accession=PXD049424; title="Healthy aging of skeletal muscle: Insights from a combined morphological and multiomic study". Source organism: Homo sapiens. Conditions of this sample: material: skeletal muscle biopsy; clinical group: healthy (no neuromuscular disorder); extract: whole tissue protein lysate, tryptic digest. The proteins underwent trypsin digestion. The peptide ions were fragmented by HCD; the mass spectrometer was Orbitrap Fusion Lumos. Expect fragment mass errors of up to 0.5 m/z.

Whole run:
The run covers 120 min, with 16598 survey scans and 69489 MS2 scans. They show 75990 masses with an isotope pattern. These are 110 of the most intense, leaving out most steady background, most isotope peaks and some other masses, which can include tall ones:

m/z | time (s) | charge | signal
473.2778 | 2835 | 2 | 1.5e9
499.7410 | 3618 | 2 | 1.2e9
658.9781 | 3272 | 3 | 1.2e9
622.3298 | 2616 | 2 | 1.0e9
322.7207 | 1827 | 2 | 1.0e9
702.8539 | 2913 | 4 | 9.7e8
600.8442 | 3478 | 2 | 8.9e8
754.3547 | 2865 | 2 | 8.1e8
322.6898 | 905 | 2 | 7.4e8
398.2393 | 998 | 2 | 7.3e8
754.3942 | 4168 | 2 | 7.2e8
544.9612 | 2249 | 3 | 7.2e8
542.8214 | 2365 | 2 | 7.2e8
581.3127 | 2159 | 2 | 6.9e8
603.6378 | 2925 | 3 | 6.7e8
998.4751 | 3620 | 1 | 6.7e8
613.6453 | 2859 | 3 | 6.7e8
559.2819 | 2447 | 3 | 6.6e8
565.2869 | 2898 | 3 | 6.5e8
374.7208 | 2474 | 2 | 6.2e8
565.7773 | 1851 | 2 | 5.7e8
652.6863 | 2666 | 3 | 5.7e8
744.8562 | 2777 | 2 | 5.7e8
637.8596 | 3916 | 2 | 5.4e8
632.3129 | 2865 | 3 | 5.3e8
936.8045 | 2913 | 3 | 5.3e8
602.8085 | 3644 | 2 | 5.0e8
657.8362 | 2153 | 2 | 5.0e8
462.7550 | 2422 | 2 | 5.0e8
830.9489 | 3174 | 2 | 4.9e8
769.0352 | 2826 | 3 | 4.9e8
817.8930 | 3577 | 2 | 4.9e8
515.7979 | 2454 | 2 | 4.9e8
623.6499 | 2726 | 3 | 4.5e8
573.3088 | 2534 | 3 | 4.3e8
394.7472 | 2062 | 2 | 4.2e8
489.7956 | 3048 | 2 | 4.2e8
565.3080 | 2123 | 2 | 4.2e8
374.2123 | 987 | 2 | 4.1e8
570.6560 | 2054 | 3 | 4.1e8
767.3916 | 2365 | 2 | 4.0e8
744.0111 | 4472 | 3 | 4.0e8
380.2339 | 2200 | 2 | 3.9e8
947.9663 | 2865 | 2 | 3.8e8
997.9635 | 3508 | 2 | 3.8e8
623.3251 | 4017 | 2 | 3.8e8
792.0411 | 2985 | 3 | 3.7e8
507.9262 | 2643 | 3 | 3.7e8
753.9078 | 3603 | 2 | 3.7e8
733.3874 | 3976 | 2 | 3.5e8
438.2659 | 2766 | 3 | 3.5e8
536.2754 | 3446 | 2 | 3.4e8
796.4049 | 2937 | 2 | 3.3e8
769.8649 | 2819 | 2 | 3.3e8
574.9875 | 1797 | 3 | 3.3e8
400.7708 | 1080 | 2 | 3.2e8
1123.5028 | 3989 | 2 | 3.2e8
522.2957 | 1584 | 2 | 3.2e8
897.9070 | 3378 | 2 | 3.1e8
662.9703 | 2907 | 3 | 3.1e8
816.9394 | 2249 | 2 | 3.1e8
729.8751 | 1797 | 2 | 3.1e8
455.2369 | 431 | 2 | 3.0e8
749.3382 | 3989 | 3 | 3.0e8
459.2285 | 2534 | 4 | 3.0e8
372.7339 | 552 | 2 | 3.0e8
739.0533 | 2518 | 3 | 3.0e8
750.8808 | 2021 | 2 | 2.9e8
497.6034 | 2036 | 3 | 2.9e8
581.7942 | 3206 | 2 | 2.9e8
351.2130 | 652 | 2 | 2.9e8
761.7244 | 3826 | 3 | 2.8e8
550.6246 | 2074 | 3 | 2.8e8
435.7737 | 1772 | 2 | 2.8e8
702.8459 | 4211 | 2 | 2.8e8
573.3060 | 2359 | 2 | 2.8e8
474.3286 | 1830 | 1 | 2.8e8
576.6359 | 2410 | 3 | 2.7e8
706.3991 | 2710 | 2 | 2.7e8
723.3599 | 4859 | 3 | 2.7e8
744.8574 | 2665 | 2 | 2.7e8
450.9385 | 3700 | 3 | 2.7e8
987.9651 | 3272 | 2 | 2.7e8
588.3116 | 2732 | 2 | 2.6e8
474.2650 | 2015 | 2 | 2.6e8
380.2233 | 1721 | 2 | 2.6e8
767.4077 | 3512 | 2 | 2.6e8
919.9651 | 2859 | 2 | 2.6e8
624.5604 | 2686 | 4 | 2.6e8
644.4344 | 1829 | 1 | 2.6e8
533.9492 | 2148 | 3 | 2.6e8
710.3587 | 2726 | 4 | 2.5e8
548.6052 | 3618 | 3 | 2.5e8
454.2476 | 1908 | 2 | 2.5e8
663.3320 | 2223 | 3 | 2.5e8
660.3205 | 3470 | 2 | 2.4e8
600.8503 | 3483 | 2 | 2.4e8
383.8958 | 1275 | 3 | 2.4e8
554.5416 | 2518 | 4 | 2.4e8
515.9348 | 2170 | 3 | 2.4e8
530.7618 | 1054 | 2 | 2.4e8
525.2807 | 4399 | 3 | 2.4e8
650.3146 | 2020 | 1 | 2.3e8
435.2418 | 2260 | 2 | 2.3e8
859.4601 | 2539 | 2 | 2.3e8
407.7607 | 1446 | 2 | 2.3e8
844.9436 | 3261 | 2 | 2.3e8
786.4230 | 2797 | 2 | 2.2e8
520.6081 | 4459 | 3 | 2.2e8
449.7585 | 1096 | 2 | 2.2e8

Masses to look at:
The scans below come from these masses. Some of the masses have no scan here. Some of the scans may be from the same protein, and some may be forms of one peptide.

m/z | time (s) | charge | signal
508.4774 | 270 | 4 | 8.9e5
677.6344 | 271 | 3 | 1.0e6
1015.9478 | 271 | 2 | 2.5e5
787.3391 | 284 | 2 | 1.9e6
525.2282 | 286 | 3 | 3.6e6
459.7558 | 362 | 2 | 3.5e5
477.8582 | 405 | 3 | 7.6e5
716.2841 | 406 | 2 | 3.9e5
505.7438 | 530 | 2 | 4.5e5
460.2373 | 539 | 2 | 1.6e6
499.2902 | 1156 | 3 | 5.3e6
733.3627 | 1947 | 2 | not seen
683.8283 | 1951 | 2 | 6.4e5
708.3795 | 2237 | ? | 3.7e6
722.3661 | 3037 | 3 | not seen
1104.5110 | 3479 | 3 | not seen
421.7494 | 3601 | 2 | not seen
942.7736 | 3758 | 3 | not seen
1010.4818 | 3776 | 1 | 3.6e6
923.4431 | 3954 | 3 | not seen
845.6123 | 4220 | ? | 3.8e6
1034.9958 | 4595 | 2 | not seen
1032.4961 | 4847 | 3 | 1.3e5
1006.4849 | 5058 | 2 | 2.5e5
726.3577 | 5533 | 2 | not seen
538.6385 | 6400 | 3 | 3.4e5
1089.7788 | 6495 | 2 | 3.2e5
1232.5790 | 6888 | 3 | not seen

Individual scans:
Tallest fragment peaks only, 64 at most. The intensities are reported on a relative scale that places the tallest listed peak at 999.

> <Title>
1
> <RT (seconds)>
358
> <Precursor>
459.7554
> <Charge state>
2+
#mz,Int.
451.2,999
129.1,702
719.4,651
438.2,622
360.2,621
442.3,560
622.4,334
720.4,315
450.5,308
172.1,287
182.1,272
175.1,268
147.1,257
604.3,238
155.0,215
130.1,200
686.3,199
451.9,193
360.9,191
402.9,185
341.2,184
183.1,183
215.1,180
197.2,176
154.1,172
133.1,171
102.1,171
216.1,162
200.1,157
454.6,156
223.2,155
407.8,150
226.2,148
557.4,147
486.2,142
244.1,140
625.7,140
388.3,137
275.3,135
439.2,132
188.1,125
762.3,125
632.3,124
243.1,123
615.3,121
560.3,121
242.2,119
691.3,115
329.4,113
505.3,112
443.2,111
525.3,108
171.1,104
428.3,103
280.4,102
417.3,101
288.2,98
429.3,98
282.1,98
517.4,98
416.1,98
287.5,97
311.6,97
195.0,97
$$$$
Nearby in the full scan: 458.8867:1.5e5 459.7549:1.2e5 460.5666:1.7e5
Rank 1: QAPPSPPPK (99%)
From: Ryanodine receptor 1 (RYR1, P21817)
Peak identities: 129.1 = y1-H2O | 719.4 = y7 | 438.2 = y4 | 360.2 = y7^2 | 622.4 = y6 | 720.4 = y7 iso1 | 450.5 = precursor-H2O^2 | 172.1 = a2 | 182.1 = b2-H2O | 147.1 = y1 | 341.2 = y3 | 200.1 = b2 | 226.2 = y2-H2O | 244.1 = y2 | 439.2 = y4 iso1 | 560.3 = b6-H2O | 525.3 = y5

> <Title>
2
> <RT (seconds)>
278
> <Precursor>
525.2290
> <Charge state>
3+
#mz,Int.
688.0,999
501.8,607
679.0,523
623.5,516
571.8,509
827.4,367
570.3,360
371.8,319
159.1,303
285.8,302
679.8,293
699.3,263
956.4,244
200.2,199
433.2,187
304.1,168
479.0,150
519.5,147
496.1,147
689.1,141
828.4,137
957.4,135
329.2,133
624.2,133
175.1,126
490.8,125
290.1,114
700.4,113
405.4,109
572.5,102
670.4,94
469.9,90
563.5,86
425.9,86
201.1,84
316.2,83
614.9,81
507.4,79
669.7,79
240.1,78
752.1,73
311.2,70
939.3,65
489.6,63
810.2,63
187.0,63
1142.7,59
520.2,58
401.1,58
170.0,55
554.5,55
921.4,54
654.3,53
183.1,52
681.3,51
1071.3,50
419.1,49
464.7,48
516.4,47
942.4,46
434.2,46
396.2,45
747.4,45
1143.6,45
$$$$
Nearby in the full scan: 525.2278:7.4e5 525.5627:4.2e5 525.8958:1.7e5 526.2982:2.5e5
Rank 1: AKECWEQEHEER (99%)
From: Troponin I, slow skeletal muscle (TNNI1, P19237)
Peak identities: 688.0 = y10^2 | 501.8 = y11^3 | 679.0 = y10-H2O^2 | 623.5 = y9^2 | 827.4 = y6 | 570.3 = y4 | 159.1 = immonium W | 285.8 = y4^2 | 699.3 = y5 | 956.4 = y7 | 200.2 = b2 | 433.2 = y3 | 304.1 = y2 | 479.0 = y7^2 | 519.5 = precursor-H2O^3 | 828.4 = y6 iso1 | 957.4 = y7 iso1 | 329.2 = b3 | 175.1 = y1 | 469.9 = y7-H2O^2 | 311.2 = b3-H2O | 183.1 = b2-NH3 | 681.3 = y5-H2O | 434.2 = y3 iso1 | 747.4 = b6

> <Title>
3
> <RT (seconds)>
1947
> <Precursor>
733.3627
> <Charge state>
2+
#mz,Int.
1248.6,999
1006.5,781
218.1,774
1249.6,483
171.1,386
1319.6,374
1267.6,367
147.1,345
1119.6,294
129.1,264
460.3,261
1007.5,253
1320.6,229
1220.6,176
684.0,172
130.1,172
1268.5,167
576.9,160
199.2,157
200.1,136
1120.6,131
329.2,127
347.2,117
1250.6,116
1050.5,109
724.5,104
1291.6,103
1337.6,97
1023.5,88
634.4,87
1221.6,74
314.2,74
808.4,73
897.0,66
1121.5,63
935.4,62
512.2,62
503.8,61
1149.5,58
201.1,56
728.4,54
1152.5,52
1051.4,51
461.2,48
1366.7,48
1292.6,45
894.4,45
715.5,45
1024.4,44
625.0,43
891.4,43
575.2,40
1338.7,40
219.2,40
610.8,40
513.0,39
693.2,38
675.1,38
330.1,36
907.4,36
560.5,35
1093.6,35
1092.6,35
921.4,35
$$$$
Rank 1: VVDEERYDIEAK (99%)
From: Troponin I, slow skeletal muscle (TNNI1, P19237)
Peak identities: 1248.6 = b10 | 1006.5 = b8 | 218.1 = y2 | 1249.6 = b10 iso1 | 171.1 = a2 | 1319.6 = b11 | 1267.6 = y10 | 147.1 = y1 | 1119.6 = b9 | 129.1 = y1-H2O | 460.3 = y4 | 1007.5 = b8 iso1 | 1320.6 = b11 iso1 | 1220.6 = a10 | 684.0 = y11^2 | 1268.5 = y10 iso1 | 576.9 = y9^2 | 199.2 = b2 | 1120.6 = b9 iso1 | 329.2 = y3-H2O | 347.2 = y3 | 724.5 = precursor-H2O^2 | 1291.6 = a11 | 1023.5 = y8 | 634.4 = y10^2 | 314.2 = b3 | 512.2 = y8^2 | 728.4 = b6 | 1152.5 = y9 | 461.2 = y4 iso1 | 1366.7 = y11 | 894.4 = y7 | 1024.4 = y8 iso1 | 891.4 = b7 | 575.2 = y5

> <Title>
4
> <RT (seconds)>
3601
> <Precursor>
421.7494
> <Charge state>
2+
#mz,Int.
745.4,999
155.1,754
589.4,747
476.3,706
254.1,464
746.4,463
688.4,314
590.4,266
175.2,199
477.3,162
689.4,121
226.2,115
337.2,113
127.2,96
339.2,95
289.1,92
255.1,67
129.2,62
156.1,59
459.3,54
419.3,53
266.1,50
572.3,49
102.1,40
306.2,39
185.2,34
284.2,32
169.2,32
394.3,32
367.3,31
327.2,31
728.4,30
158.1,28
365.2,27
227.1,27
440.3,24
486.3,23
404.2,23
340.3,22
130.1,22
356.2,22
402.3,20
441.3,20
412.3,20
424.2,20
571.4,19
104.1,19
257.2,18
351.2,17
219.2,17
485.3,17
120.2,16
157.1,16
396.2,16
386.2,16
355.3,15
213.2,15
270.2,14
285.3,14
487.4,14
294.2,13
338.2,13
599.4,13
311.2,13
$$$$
Rank 1: no confident match

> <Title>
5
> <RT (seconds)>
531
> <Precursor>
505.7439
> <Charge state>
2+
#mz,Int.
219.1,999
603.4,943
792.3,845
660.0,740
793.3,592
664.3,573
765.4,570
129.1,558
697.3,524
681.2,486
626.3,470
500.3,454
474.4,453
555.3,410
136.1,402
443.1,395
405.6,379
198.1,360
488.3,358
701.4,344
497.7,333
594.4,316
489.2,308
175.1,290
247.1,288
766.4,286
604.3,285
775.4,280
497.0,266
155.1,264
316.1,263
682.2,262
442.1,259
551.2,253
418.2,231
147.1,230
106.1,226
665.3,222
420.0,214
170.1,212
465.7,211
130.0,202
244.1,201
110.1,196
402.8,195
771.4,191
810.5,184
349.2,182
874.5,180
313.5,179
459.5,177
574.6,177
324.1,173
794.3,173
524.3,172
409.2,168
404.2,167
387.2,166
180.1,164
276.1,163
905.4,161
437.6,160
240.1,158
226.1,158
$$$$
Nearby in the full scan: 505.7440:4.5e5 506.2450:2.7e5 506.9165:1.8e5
Rank 1: KQYEDQLS (90%)
From: Ryanodine receptor 1 (RYR1, P21817)
Peak identities: 219.1 = y2 | 792.3 = b6 | 664.3 = b5 | 136.1 = immonium Y | 775.4 = b6-NH3 | 497.0 = precursor-H2O^2 | 106.1 = y1 | 665.3 = b5 iso1 | 420.0 = b3 | 905.4 = b7 | 240.1 = b2-NH3

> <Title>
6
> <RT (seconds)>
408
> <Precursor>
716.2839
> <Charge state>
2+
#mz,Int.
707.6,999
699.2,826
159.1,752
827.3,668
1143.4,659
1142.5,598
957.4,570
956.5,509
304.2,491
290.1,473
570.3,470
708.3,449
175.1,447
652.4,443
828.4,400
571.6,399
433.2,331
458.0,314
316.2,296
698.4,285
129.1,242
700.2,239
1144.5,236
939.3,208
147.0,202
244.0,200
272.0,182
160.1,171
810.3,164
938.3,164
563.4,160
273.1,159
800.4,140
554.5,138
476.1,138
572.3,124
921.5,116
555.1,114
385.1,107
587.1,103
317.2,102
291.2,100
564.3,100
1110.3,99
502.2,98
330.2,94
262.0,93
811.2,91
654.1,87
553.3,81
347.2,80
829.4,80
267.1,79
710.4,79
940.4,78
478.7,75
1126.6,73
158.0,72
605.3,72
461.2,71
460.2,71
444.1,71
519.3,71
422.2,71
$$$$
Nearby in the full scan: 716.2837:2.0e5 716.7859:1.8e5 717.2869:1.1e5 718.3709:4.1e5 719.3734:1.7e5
Compared with scan 2, this peptide measures about 142.11 Da lighter. The peaks in common include that scan's y1, y2, y3, y4, y5, y6, y7 and y7^2. Moved by the same mass: scan 2's b6 to 605.3 (b4 here).
Rank 1: EC(cam)WEQEHEER (99%)
From: Troponin I, slow skeletal muscle (TNNI1, P19237)
Peak identities: 707.6 = precursor-H2O^2 | 699.2 = y5 | 159.1 = immonium W | 827.3 = y6 | 1142.5 = y8 | 956.5 = y7 | 304.2 = y2 | 290.1 = b2 | 570.3 = y4 | 175.1 = y1 | 828.4 = y6 iso1 | 433.2 = y3 | 700.2 = y5 iso1 | 939.3 = y7-NH3 | 272.0 = b2-H2O | 810.3 = y6-NH3 | 938.3 = y7-H2O | 476.1 = b3 | 587.1 = b4-H2O | 1110.3 = b8-H2O | 262.0 = a2 | 811.2 = y6-NH3 iso1 | 553.3 = y4-NH3 | 940.4 = y7-NH3 iso1 | 478.7 = y7^2 | 158.0 = y1-NH3 | 605.3 = b4

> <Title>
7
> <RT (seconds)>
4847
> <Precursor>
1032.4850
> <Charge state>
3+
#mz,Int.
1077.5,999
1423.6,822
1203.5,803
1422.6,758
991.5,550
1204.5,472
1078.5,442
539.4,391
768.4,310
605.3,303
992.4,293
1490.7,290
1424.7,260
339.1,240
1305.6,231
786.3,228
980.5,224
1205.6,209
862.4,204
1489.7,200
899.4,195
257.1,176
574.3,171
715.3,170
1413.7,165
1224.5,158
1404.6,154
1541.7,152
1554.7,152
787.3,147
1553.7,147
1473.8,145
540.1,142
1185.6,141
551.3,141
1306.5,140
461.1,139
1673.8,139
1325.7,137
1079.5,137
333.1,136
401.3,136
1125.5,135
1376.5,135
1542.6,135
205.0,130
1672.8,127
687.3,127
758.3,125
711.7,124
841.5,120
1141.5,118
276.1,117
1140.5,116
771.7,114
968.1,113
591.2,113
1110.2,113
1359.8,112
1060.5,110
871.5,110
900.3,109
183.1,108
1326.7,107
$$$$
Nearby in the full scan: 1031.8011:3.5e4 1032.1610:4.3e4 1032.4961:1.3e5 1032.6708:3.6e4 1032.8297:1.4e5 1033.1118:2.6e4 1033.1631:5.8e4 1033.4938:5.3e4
Rank 1: RYLGDASVEPDPLQ(deam)MPTFPPDYGFPER (60%); RYLGDASVEPDPLQMPTFPPDYGFPER selected as M+1 (35%)
Deamidation and a 13C precursor both add about 1 Da.
From: NADH dehydrogenase [ubiquinone] 1 beta subcomplex subunit 7 (NDUFB7, P17568)
Peak identities for the first candidate: 1077.5 = y9 | 1423.6 = y12 iso1 | 1203.5 = b11 | 1422.6 = y12 | 991.5 = b9 | 1204.5 = b11 iso1 | 1078.5 = y9 iso1 | 539.4 = y9^2 | 768.4 = y6 | 605.3 = y5 or b5 | 992.4 = b9 iso1 | 339.1 = b6^2 | 980.5 = y8 | 862.4 = b8 | 1413.7 = b13 | 1224.5 = y10 | 1404.6 = y12-H2O | 1554.7 = y13 iso1 | 1553.7 = y13 | 1185.6 = b11-H2O | 1325.7 = y11 | 401.3 = y3 | 771.7 = b14^2 | 1060.5 = y9-NH3 or a10 | 1326.7 = y11 iso1

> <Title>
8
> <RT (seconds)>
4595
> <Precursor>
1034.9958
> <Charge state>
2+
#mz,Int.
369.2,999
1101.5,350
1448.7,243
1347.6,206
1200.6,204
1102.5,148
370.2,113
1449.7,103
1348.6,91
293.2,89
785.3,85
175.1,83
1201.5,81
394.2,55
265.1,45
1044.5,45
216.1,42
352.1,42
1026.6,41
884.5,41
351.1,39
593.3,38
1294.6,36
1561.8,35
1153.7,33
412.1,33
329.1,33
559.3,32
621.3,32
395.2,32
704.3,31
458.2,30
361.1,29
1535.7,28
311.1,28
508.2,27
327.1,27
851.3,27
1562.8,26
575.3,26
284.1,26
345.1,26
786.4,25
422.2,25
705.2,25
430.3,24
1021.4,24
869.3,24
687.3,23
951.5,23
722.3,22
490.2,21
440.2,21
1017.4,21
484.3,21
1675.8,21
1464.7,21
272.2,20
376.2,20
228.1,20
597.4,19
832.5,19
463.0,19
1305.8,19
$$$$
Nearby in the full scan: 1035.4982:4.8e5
Rank 1: YETNLTFVGC(cam)VGMLDPPR (99%)
From: Sarcoplasmic/endoplasmic reticulum calcium ATPase 2 (ATP2A2, P16615)
Peak identities: 369.2 = y3 | 1101.5 = y10 | 1448.7 = y13 | 1347.6 = y12 | 1200.6 = y11 | 1102.5 = y10 iso1 | 370.2 = y3 iso1 | 1449.7 = y13 iso1 | 1348.6 = y12 iso1 | 293.2 = b2 | 785.3 = y7 | 175.1 = y1 | 1201.5 = y11 iso1 | 394.2 = b3 | 265.1 = a2 | 1044.5 = y9 | 884.5 = y8 | 351.1 = y3-H2O | 593.3 = a5 | 1561.8 = y14 | 621.3 = b5 | 704.3 = b6-H2O | 508.2 = b4 | 851.3 = b7-H2O | 1562.8 = y14 iso1 | 786.4 = y7 iso1 | 869.3 = b7 | 951.5 = b8-NH3 | 722.3 = b6 | 490.2 = b4-H2O | 484.3 = y4 | 1675.8 = y15 | 272.2 = y2 | 376.2 = b3-H2O | 597.4 = y5

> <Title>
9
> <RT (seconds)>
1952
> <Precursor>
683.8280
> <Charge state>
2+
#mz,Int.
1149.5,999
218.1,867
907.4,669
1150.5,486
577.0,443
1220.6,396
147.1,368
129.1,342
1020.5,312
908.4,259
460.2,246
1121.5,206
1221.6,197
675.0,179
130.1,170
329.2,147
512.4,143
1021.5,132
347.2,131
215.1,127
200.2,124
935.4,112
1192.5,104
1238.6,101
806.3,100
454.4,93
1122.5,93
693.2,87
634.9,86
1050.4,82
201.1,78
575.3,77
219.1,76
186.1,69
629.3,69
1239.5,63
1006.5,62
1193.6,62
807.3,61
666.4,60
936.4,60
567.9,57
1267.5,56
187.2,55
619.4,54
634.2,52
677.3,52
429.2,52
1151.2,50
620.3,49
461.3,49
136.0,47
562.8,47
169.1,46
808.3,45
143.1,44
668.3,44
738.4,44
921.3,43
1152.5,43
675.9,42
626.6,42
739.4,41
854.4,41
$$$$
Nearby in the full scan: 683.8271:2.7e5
Compared with scan 3, the neutral mass is about 99.07 Da lighter. The peaks in common include scan 3's y3, y4, y5, y8^2, y9, y9^2, y10 and y10^2. Shifted by that mass: scan 3's b3 to 215.1 (b2 here), b6 to 629.3 (b5 here), b8 to 907.4 (b7 here), b9 to 1020.5 (b8 here), b10 to 1149.5 (b9 here).
Rank 1: VDEERYDIEAK (99%)
From: Troponin I, slow skeletal muscle (TNNI1, P19237) (or a close relative)
Peak identities: 1149.5 = b9 | 218.1 = y2 | 907.4 = b7 | 1150.5 = b9 iso1 | 577.0 = y9^2 | 1220.6 = b10 | 147.1 = y1 | 129.1 = y1-H2O | 1020.5 = b8 | 908.4 = b7 iso1 | 460.2 = y4 | 1121.5 = a9 | 1221.6 = b10 iso1 | 675.0 = precursor-H2O^2 | 329.2 = y3-H2O | 512.4 = y8^2 | 1021.5 = b8 iso1 | 347.2 = y3 | 215.1 = b2 | 200.2 = y2-H2O | 1192.5 = a10 | 454.4 = b7^2 | 575.3 = y5 | 629.3 = b5 | 1006.5 = y8-NH3 | 1267.5 = y10 | 634.2 = y10^2 | 461.3 = y4 iso1 | 136.0 = immonium Y | 738.4 = y6 | 1152.5 = y9

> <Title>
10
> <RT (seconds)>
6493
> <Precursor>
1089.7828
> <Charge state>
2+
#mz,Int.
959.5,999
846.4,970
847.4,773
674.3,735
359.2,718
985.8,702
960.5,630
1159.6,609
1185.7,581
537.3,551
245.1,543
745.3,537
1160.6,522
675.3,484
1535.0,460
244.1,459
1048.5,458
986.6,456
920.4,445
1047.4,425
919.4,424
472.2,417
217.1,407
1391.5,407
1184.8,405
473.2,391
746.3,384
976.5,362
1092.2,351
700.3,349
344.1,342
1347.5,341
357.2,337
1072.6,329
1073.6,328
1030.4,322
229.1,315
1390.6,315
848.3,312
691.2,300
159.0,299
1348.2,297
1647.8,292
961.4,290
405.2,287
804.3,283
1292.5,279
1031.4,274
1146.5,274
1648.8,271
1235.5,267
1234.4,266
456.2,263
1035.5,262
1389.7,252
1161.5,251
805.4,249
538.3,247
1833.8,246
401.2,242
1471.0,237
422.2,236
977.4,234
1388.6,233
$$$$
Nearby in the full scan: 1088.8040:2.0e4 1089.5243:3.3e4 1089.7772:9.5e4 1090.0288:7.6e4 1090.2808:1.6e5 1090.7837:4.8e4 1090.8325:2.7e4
Rank 1: unknown

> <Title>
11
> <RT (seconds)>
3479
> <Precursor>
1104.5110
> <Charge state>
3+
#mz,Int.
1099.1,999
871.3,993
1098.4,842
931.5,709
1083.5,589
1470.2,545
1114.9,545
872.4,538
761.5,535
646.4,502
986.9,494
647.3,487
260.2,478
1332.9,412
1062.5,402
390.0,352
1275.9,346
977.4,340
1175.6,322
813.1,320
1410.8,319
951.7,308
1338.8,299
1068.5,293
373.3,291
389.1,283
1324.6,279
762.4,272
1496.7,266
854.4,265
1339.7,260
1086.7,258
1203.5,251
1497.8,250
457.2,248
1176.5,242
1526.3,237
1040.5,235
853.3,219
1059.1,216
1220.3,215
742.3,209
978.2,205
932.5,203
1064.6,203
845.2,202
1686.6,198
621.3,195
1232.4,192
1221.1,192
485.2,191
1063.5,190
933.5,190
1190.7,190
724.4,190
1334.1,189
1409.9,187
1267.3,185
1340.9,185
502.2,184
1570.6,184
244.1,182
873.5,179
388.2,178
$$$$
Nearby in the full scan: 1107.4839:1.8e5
Rank 1: QREEQAEP(ox)DGTEDADKSAYLMGLN(deam)SADLLK (90%)
From: Myosin-6 (MYH6, P13533)
Peak identities: 871.3 = b7 | 931.5 = y9 | 1470.2 = b27^2 | 872.4 = b7 iso1 | 761.5 = y7 | 646.4 = y6 | 260.2 = y2 | 1062.5 = y10 | 1275.9 = b23^2 | 1175.6 = y11 | 813.1 = y15^2 | 951.7 = b17^2 | 1338.8 = y12 | 373.3 = y3 | 1324.6 = b24-H2O^2 | 762.4 = y7 iso1 | 1496.7 = y14 | 854.4 = b7-NH3 | 1339.7 = y12 iso1 | 1497.8 = y14 iso1 | 1176.5 = y11 iso1 | 742.3 = b6 | 932.5 = y9 iso1 | 1063.5 = y10 iso1 | 724.4 = b6-H2O | 1267.3 = b23-H2O^2

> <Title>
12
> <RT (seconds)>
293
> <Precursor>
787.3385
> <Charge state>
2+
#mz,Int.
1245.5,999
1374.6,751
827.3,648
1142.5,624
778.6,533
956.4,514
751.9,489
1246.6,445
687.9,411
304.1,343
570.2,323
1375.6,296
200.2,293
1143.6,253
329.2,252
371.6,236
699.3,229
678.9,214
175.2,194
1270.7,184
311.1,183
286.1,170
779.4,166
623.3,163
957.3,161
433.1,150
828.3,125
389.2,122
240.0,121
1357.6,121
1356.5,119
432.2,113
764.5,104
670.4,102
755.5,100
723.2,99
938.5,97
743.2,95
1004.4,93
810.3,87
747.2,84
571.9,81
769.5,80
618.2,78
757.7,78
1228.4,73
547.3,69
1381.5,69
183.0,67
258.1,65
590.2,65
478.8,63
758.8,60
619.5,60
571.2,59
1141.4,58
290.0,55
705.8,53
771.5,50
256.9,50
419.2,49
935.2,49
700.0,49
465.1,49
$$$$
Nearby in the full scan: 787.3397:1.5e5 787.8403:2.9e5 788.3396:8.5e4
The same neutral mass as scan 2, at another charge and at about the same time. The peaks in common include scan 2's y3, y4, y5, y6, y7, y7^2, y9^2 and y10^2.
Rank 1: AKECWEQEHEER (99%)
From: Troponin I, slow skeletal muscle (TNNI1, P19237)
Peak identities: 1245.5 = y9 | 1374.6 = y10 | 827.3 = y6 | 1142.5 = y8 | 778.6 = precursor-H2O^2 | 956.4 = y7 | 751.9 = y11^2 | 1246.6 = y9 iso1 | 687.9 = y10^2 | 304.1 = y2 | 570.2 = y4 | 1375.6 = y10 iso1 | 200.2 = b2 | 1143.6 = y8 iso1 | 329.2 = b3 | 699.3 = y5 | 678.9 = y10-H2O^2 | 175.2 = y1 | 1270.7 = b10 | 311.1 = b3-H2O | 286.1 = y2-H2O | 623.3 = y9^2 | 957.3 = y7 iso1 | 433.1 = y3 | 828.3 = y6 iso1 | 1357.6 = y10-NH3 | 1356.5 = y10-H2O | 432.2 = b4 | 938.5 = y7-H2O | 1004.4 = b8 | 810.3 = y6-NH3 | 747.2 = b6 | 571.9 = y8^2 | 618.2 = b5 | 1228.4 = y9-NH3 | 1381.5 = b11-H2O | 183.0 = b2-NH3 | 590.2 = a5 | 478.8 = y7^2 | 571.2 = y4 iso1 | 1141.4 = b9

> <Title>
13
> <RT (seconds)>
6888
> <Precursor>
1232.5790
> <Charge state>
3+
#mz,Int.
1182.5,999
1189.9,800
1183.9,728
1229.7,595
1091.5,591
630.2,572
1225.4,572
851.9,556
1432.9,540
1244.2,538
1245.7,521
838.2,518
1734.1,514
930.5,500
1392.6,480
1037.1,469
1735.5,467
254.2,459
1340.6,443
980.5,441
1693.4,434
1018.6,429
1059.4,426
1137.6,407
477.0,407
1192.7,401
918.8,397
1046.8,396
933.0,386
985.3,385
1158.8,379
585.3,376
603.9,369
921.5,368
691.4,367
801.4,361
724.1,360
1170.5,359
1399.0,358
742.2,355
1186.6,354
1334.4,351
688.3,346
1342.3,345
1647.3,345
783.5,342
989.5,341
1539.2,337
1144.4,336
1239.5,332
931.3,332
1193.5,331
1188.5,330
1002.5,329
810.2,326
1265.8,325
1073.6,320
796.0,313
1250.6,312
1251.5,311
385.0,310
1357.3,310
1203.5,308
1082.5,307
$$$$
Rank 1: unassigned

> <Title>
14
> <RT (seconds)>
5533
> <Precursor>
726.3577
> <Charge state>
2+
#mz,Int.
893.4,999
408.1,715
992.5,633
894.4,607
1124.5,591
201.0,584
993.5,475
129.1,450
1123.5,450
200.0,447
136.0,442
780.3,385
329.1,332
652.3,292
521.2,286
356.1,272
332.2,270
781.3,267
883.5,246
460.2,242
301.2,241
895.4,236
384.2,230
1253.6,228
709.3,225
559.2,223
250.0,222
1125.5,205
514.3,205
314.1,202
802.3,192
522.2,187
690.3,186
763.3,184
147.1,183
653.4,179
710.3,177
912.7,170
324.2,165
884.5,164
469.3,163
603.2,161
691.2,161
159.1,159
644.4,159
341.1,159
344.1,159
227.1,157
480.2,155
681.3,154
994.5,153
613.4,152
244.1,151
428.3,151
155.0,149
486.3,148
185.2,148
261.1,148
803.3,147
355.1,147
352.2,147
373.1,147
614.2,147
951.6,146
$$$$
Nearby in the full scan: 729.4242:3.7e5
Rank 1: GAAEMVLQMISACK (99%)
From: Ryanodine receptor 1 (RYR1, P21817)
Peak identities: 893.4 = y8 | 408.1 = y4 | 992.5 = y9 | 894.4 = y8 iso1 | 993.5 = y9 iso1 | 129.1 = b2 or y1-H2O | 1123.5 = y10 | 200.0 = b3 | 780.3 = y7 | 329.1 = b4 | 652.3 = y6 | 521.2 = y5 | 460.2 = b5 | 301.2 = a4 | 559.2 = b6 | 250.0 = y2 | 147.1 = y1

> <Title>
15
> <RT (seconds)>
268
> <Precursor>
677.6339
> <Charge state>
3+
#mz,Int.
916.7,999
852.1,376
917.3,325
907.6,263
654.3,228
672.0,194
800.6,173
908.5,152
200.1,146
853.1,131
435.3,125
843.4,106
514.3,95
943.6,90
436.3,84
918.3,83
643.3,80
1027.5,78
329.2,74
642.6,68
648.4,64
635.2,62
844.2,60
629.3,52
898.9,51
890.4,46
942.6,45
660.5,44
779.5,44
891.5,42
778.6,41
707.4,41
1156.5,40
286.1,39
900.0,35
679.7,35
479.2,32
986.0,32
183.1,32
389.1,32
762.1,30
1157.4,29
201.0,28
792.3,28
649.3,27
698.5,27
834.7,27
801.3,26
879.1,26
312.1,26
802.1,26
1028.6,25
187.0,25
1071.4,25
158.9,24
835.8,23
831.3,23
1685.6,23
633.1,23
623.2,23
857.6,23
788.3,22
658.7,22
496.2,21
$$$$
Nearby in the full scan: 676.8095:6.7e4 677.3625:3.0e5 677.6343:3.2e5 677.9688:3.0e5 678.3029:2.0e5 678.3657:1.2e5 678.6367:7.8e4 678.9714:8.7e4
Relative to scan 2, this peptide measures about 457.21 Da heavier. The peaks in common include scan 2's b2. Moved by the same mass, divided by the ion's charge: scan 2's y3 to 890.4 (y7 here), y4 to 1027.5 (y8 here), y4^2 to 514.3 (y8^2 here), y5 to 1156.5 (y9 here), y7^2 to 707.4 (y11^2 here).
Rank 1: AKECWEQEHEEREAEK (99%)
From: Troponin I, slow skeletal muscle (TNNI1, P19237)
Peak identities: 916.7 = y14^2 | 852.1 = y13^2 | 907.6 = y14-H2O^2 | 654.3 = y15^3 | 672.0 = precursor-H2O^3 | 800.6 = y12^2 | 200.1 = b2 | 514.3 = y8^2 | 1027.5 = y8 | 890.4 = y7 | 778.6 = b12^2 | 707.4 = y11^2 | 1156.5 = y9 | 183.1 = b2-NH3 | 1157.4 = y9 iso1 | 1028.6 = y8 iso1 | 158.9 = immonium W

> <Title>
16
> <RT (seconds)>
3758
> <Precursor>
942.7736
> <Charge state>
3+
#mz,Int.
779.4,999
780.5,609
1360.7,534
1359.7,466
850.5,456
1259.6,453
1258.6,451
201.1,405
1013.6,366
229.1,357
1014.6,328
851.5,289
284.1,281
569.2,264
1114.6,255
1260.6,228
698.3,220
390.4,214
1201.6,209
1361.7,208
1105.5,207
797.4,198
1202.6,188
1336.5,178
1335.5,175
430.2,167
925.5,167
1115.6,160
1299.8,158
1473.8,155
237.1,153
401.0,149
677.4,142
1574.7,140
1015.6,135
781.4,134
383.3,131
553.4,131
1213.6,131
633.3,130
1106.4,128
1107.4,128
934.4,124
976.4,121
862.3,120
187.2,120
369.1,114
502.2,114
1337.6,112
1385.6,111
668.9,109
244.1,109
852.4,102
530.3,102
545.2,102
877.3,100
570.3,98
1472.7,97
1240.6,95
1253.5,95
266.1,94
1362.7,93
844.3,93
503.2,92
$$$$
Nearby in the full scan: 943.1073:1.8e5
Rank 1: VEGDTC(cam)SLN(deam)EFTITGSTYAPIGEVHK (50%); something else (50%)
From: Sarcoplasmic/endoplasmic reticulum calcium ATPase 2 (ATP2A2, P16615), if the peptide is right
Peak identities: 779.4 = y7 | 780.5 = y7 iso1 | 1359.7 = y13 | 850.5 = y8 | 1258.6 = y12 | 201.1 = a2 | 1013.6 = y9 | 229.1 = b2 | 851.5 = y8 iso1 | 284.1 = y2 | 569.2 = y5 | 1114.6 = y10 | 390.4 = y7^2 | 1201.6 = y11 | 1202.6 = y11 iso1 | 1336.5 = b12-H2O | 925.5 = y17^2 | 1115.6 = y10 iso1 | 1299.8 = y24^2 | 383.3 = y3 | 1213.6 = y22^2 or b23-H2O^2 | 862.3 = b8 | 502.2 = b5 | 570.3 = y5 iso1 | 1472.7 = y14 | 1240.6 = y12-H2O | 1253.5 = b11 | 266.1 = y2-H2O | 844.3 = b8-H2O

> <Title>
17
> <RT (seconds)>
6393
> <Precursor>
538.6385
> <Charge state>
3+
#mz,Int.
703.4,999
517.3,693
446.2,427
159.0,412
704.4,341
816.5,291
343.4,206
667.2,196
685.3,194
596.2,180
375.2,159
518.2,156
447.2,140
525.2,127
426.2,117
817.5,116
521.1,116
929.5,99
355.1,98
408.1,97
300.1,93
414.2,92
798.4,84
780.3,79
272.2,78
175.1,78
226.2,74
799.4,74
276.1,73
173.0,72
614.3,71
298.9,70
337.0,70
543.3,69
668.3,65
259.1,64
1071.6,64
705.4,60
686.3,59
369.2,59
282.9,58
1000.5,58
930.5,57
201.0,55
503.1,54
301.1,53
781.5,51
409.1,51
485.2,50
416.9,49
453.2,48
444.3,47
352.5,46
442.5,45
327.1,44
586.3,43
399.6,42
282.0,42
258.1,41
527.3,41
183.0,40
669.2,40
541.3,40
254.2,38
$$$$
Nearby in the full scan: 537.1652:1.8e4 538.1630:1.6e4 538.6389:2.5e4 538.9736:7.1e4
Rank 1: EAATAVAALLWAAVTR (99%)
From: Ryanodine receptor 1 (RYR1, P21817)
Peak identities: 703.4 = y6 | 517.3 = y5 | 446.2 = y4 | 159.0 = immonium W | 704.4 = y6 iso1 | 816.5 = y7 | 343.4 = b8^2 | 685.3 = b8 | 596.2 = b7-H2O | 375.2 = y3 | 518.2 = y5 iso1 | 447.2 = y4 iso1 | 525.2 = b6-H2O | 426.2 = b5-H2O | 817.5 = y7 iso1 | 929.5 = y8 | 355.1 = b4-H2O | 798.4 = b9 | 272.2 = b3 | 175.1 = y1 | 276.1 = y2 | 173.0 = a2 | 614.3 = b7 | 543.3 = b6 | 1071.6 = y10 | 1000.5 = y9 | 930.5 = y8 iso1 | 201.0 = b2 | 444.3 = b5 | 183.0 = b2-H2O

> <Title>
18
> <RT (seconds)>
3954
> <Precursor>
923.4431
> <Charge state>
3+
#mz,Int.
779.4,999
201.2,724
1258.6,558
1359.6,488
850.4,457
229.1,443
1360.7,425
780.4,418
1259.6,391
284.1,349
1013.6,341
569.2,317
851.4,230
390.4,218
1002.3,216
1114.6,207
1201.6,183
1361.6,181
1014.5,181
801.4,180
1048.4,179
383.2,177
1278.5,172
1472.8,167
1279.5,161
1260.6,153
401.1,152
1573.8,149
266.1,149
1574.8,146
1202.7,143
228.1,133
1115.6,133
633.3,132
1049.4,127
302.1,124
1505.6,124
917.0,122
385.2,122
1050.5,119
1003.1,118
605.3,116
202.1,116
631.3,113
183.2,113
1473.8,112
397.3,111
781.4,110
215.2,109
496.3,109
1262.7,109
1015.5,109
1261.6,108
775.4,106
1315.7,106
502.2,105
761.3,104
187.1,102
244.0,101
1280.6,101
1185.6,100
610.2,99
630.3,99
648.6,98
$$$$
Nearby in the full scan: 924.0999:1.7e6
Rank 1: VEGDTCSLNEFTITGSTYAPIGEVHK (99%)
From: Sarcoplasmic/endoplasmic reticulum calcium ATPase 2 (ATP2A2, P16615)
Peak identities: 779.4 = y7 | 201.2 = a2 | 1258.6 = y12 | 1359.6 = y13 | 850.4 = y8 | 229.1 = b2 | 1360.7 = y13 iso1 | 780.4 = y7 iso1 | 1259.6 = y12 iso1 | 284.1 = y2 | 1013.6 = y9 | 569.2 = y5 | 851.4 = y8 iso1 | 390.4 = y7^2 | 1114.6 = y10 | 1201.6 = y11 | 1014.5 = y9 iso1 | 1048.4 = b10 | 383.2 = y3 | 1278.5 = b12-H2O | 1472.8 = y14 | 401.1 = b4 | 1573.8 = y15 | 266.1 = y2-H2O | 1574.8 = y15 iso1 | 1202.7 = y11 iso1 | 1115.6 = y10 iso1 | 1049.4 = b10 iso1 | 605.3 = b6 | 1473.8 = y14 iso1 | 775.4 = b15-H2O^2 | 502.2 = b5

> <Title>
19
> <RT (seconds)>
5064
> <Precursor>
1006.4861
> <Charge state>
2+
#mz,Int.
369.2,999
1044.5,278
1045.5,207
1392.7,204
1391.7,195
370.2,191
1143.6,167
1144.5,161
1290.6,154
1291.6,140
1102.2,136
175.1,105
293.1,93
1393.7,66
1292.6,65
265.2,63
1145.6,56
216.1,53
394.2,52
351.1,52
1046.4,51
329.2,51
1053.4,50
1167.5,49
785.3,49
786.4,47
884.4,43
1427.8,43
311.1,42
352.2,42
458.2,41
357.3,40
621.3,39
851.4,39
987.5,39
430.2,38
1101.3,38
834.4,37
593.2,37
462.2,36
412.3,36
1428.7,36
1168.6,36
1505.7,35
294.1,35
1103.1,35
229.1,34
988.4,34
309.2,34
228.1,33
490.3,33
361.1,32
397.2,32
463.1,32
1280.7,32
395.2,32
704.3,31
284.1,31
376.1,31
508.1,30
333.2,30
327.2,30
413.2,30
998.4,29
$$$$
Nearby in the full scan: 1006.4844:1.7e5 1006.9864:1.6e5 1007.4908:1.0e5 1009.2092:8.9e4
Relative to scan 8, this peptide measures about 57.02 Da lighter. Recurring here: scan 8's b2, b3, b4, b5, y1, y3, y7 and y8. Shifted by that mass: scan 8's y9 to 987.5, y10 to 1044.5, y11 to 1143.6, y12 to 1290.6, y13 to 1391.7.
Rank 1: YETNLTFVGCVGMLDPPR (99%)
From: Sarcoplasmic/endoplasmic reticulum calcium ATPase 2 (ATP2A2, P16615)
Peak identities: 369.2 = y3 | 1044.5 = y10 | 1045.5 = y10 iso1 | 1392.7 = y13 iso1 | 1391.7 = y13 | 370.2 = y3 iso1 | 1143.6 = y11 | 1290.6 = y12 | 1291.6 = y12 iso1 | 175.1 = y1 | 293.1 = b2 | 265.2 = a2 | 394.2 = b3 | 351.1 = y3-H2O | 785.3 = y7 | 884.4 = y8 | 621.3 = b5 | 851.4 = b7-H2O | 987.5 = y9 | 593.2 = a5 | 490.3 = b4-H2O | 704.3 = b6-H2O | 376.1 = b3-H2O | 508.1 = b4

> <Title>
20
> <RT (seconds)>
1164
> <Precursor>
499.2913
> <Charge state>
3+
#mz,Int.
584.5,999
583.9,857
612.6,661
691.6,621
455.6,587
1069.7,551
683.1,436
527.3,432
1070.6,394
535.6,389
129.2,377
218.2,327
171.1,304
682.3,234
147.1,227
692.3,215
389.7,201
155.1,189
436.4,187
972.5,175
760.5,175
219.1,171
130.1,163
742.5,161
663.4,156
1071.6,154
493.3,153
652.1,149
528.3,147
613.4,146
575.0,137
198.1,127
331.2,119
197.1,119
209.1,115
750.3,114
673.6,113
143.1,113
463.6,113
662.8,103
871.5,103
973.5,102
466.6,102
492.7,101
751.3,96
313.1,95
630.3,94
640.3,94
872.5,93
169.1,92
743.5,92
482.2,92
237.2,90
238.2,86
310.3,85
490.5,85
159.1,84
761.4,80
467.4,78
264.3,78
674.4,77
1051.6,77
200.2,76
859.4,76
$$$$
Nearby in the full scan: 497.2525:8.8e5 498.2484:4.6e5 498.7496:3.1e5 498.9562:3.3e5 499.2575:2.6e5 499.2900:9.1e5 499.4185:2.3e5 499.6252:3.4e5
Rank 1: no reliable match

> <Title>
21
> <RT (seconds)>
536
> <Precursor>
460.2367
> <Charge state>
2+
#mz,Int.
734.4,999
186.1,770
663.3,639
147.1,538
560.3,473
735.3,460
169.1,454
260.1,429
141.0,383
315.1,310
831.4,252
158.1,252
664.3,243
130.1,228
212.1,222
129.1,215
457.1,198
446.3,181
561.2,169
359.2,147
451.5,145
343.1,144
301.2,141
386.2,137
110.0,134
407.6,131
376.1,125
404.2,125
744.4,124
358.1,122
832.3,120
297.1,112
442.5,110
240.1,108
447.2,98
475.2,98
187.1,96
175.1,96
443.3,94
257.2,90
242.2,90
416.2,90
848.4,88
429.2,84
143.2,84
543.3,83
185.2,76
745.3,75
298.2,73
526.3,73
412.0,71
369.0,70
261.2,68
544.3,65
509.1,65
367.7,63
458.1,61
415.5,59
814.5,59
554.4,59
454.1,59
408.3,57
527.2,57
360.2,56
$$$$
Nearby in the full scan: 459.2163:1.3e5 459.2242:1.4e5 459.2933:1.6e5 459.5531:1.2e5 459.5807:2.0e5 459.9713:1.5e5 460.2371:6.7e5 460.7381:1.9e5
Rank 1: ANACNSVIK (99%)
From: Sarcoplasmic/endoplasmic reticulum calcium ATPase 2 (ATP2A2, P16615)
Peak identities: 734.4 = y7 | 186.1 = b2 | 663.3 = y6 | 147.1 = y1 | 560.3 = y5 | 735.3 = y7 iso1 | 169.1 = b2-NH3 | 260.1 = y2 | 831.4 = y8-NH3 | 158.1 = a2 | 664.3 = y6 iso1 | 457.1 = b5-NH3 | 446.3 = y4 | 359.2 = y3 | 343.1 = b4-NH3 | 832.3 = y8-NH3 iso1 | 240.1 = b3-NH3 | 257.2 = b3 | 242.2 = y2-H2O | 848.4 = y8 | 429.2 = y4-NH3 | 543.3 = y5-NH3 or b6-H2O | 367.7 = y7^2 | 458.1 = b5-NH3 iso1 | 360.2 = b4

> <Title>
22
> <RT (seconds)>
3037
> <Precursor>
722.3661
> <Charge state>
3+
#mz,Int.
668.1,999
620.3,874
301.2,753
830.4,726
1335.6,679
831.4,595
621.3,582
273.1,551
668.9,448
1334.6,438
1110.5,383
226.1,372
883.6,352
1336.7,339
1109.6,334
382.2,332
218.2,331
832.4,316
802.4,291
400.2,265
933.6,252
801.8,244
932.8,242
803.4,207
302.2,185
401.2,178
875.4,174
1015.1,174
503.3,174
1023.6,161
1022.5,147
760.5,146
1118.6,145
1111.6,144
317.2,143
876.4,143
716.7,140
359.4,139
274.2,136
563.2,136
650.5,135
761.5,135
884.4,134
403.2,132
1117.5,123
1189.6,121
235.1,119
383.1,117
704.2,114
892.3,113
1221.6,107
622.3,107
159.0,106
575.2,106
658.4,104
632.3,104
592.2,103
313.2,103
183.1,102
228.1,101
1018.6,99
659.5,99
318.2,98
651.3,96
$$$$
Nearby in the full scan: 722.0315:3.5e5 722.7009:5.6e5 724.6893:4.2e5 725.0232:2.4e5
Rank 1: HYVYGPLPQSFDKEWVAK selected as M+1 (75%); HYVYGPLPQ(deam)SFDKEWVAK (10%); something else (15%)
Deamidation and a 13C precursor both add about 1 Da.
From: Cytochrome c oxidase subunit 4 isoform 1, mitochondrial (COX4I1, P13073)
Peak identities for the first candidate: 668.1 = y11^2 | 620.3 = b5 | 301.2 = b2 | 830.4 = b7 | 273.1 = a2 | 1334.6 = y11 | 1109.6 = y9 | 382.2 = b3-H2O | 218.2 = y2 | 802.4 = a7 | 400.2 = b3 | 801.8 = y14^2 | 932.8 = y16^2 | 875.4 = y7 | 503.3 = y4 | 1022.5 = y8 | 760.5 = y6 | 317.2 = y3 | 359.4 = b6^2 | 563.2 = b4 | 383.1 = b3-H2O iso1 | 159.0 = immonium W | 632.3 = y5

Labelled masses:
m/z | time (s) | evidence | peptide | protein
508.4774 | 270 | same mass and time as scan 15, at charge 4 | AKECWEQEHEEREAEK | TNNI1
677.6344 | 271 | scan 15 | AKECWEQEHEEREAEK | TNNI1
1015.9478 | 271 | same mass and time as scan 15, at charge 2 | AKECWEQEHEEREAEK | TNNI1
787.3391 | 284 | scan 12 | AKECWEQEHEER | TNNI1
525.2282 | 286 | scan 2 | AKECWEQEHEER | TNNI1
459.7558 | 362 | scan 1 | QAPPSPPPK | RYR1
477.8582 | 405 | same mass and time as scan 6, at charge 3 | EC(cam)WEQEHEER | TNNI1
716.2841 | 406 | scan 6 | EC(cam)WEQEHEER | TNNI1
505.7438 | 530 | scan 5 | KQYEDQLS | RYR1
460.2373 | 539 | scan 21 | ANACNSVIK | ATP2A2
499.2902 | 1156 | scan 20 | no label | -
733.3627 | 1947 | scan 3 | VVDEERYDIEAK | TNNI1
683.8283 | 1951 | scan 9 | VDEERYDIEAK | TNNI1 (or a close relative)
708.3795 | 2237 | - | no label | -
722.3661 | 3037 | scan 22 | HYVYGPLPQSFDKEWVAK selected as M+1 (uncertain) | COX4I1
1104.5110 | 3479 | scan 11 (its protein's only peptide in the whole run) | QREEQAEP(ox)DGTEDADKSAYLMGLN(deam)SADLLK | MYH6 (rests on one peptide)
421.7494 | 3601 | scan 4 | no label | -
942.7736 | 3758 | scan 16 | VEGDTC(cam)SLN(deam)EFTITGSTYAPIGEVHK (only a guess) | ATP2A2, if the peptide is right
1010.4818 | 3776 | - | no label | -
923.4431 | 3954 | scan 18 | VEGDTCSLNEFTITGSTYAPIGEVHK | ATP2A2
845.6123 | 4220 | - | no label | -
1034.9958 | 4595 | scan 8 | YETNLTFVGC(cam)VGMLDPPR | ATP2A2
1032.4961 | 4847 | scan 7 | RYLGDASVEPDPLQ(deam)MPTFPPDYGFPER (uncertain) | NDUFB7
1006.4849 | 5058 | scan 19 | YETNLTFVGCVGMLDPPR | ATP2A2
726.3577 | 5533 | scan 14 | GAAEMVLQMISACK | RYR1
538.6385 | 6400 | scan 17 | EAATAVAALLWAAVTR | RYR1
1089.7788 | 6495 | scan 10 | no label | -
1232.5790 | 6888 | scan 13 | no label | -

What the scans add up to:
- Scans 1, 5, 14 and 17: 4 peptides of Ryanodine receptor 1 (RYR1, P21817). These scans cover residues 3773-3786, 4327-4342, 4525-4533 and 5031-5038 of its 5038 residues.
- Scans 2, 3, 6, 9, 12 and 15: 5 peptides of Troponin I, slow skeletal muscle (TNNI1, P19237). These scans cover residues 26-41 and 75-86 of its 187 residues. 1 of the peptides could also come from a close relative.
- Scans 8, 18, 19 and 21: 3 peptides of Sarcoplasmic/endoplasmic reticulum calcium ATPase 2 (ATP2A2, P16615). These scans cover residues 372-397, 468-476 and 586-603 of its 1042 residues. Scan 16 may belong here too.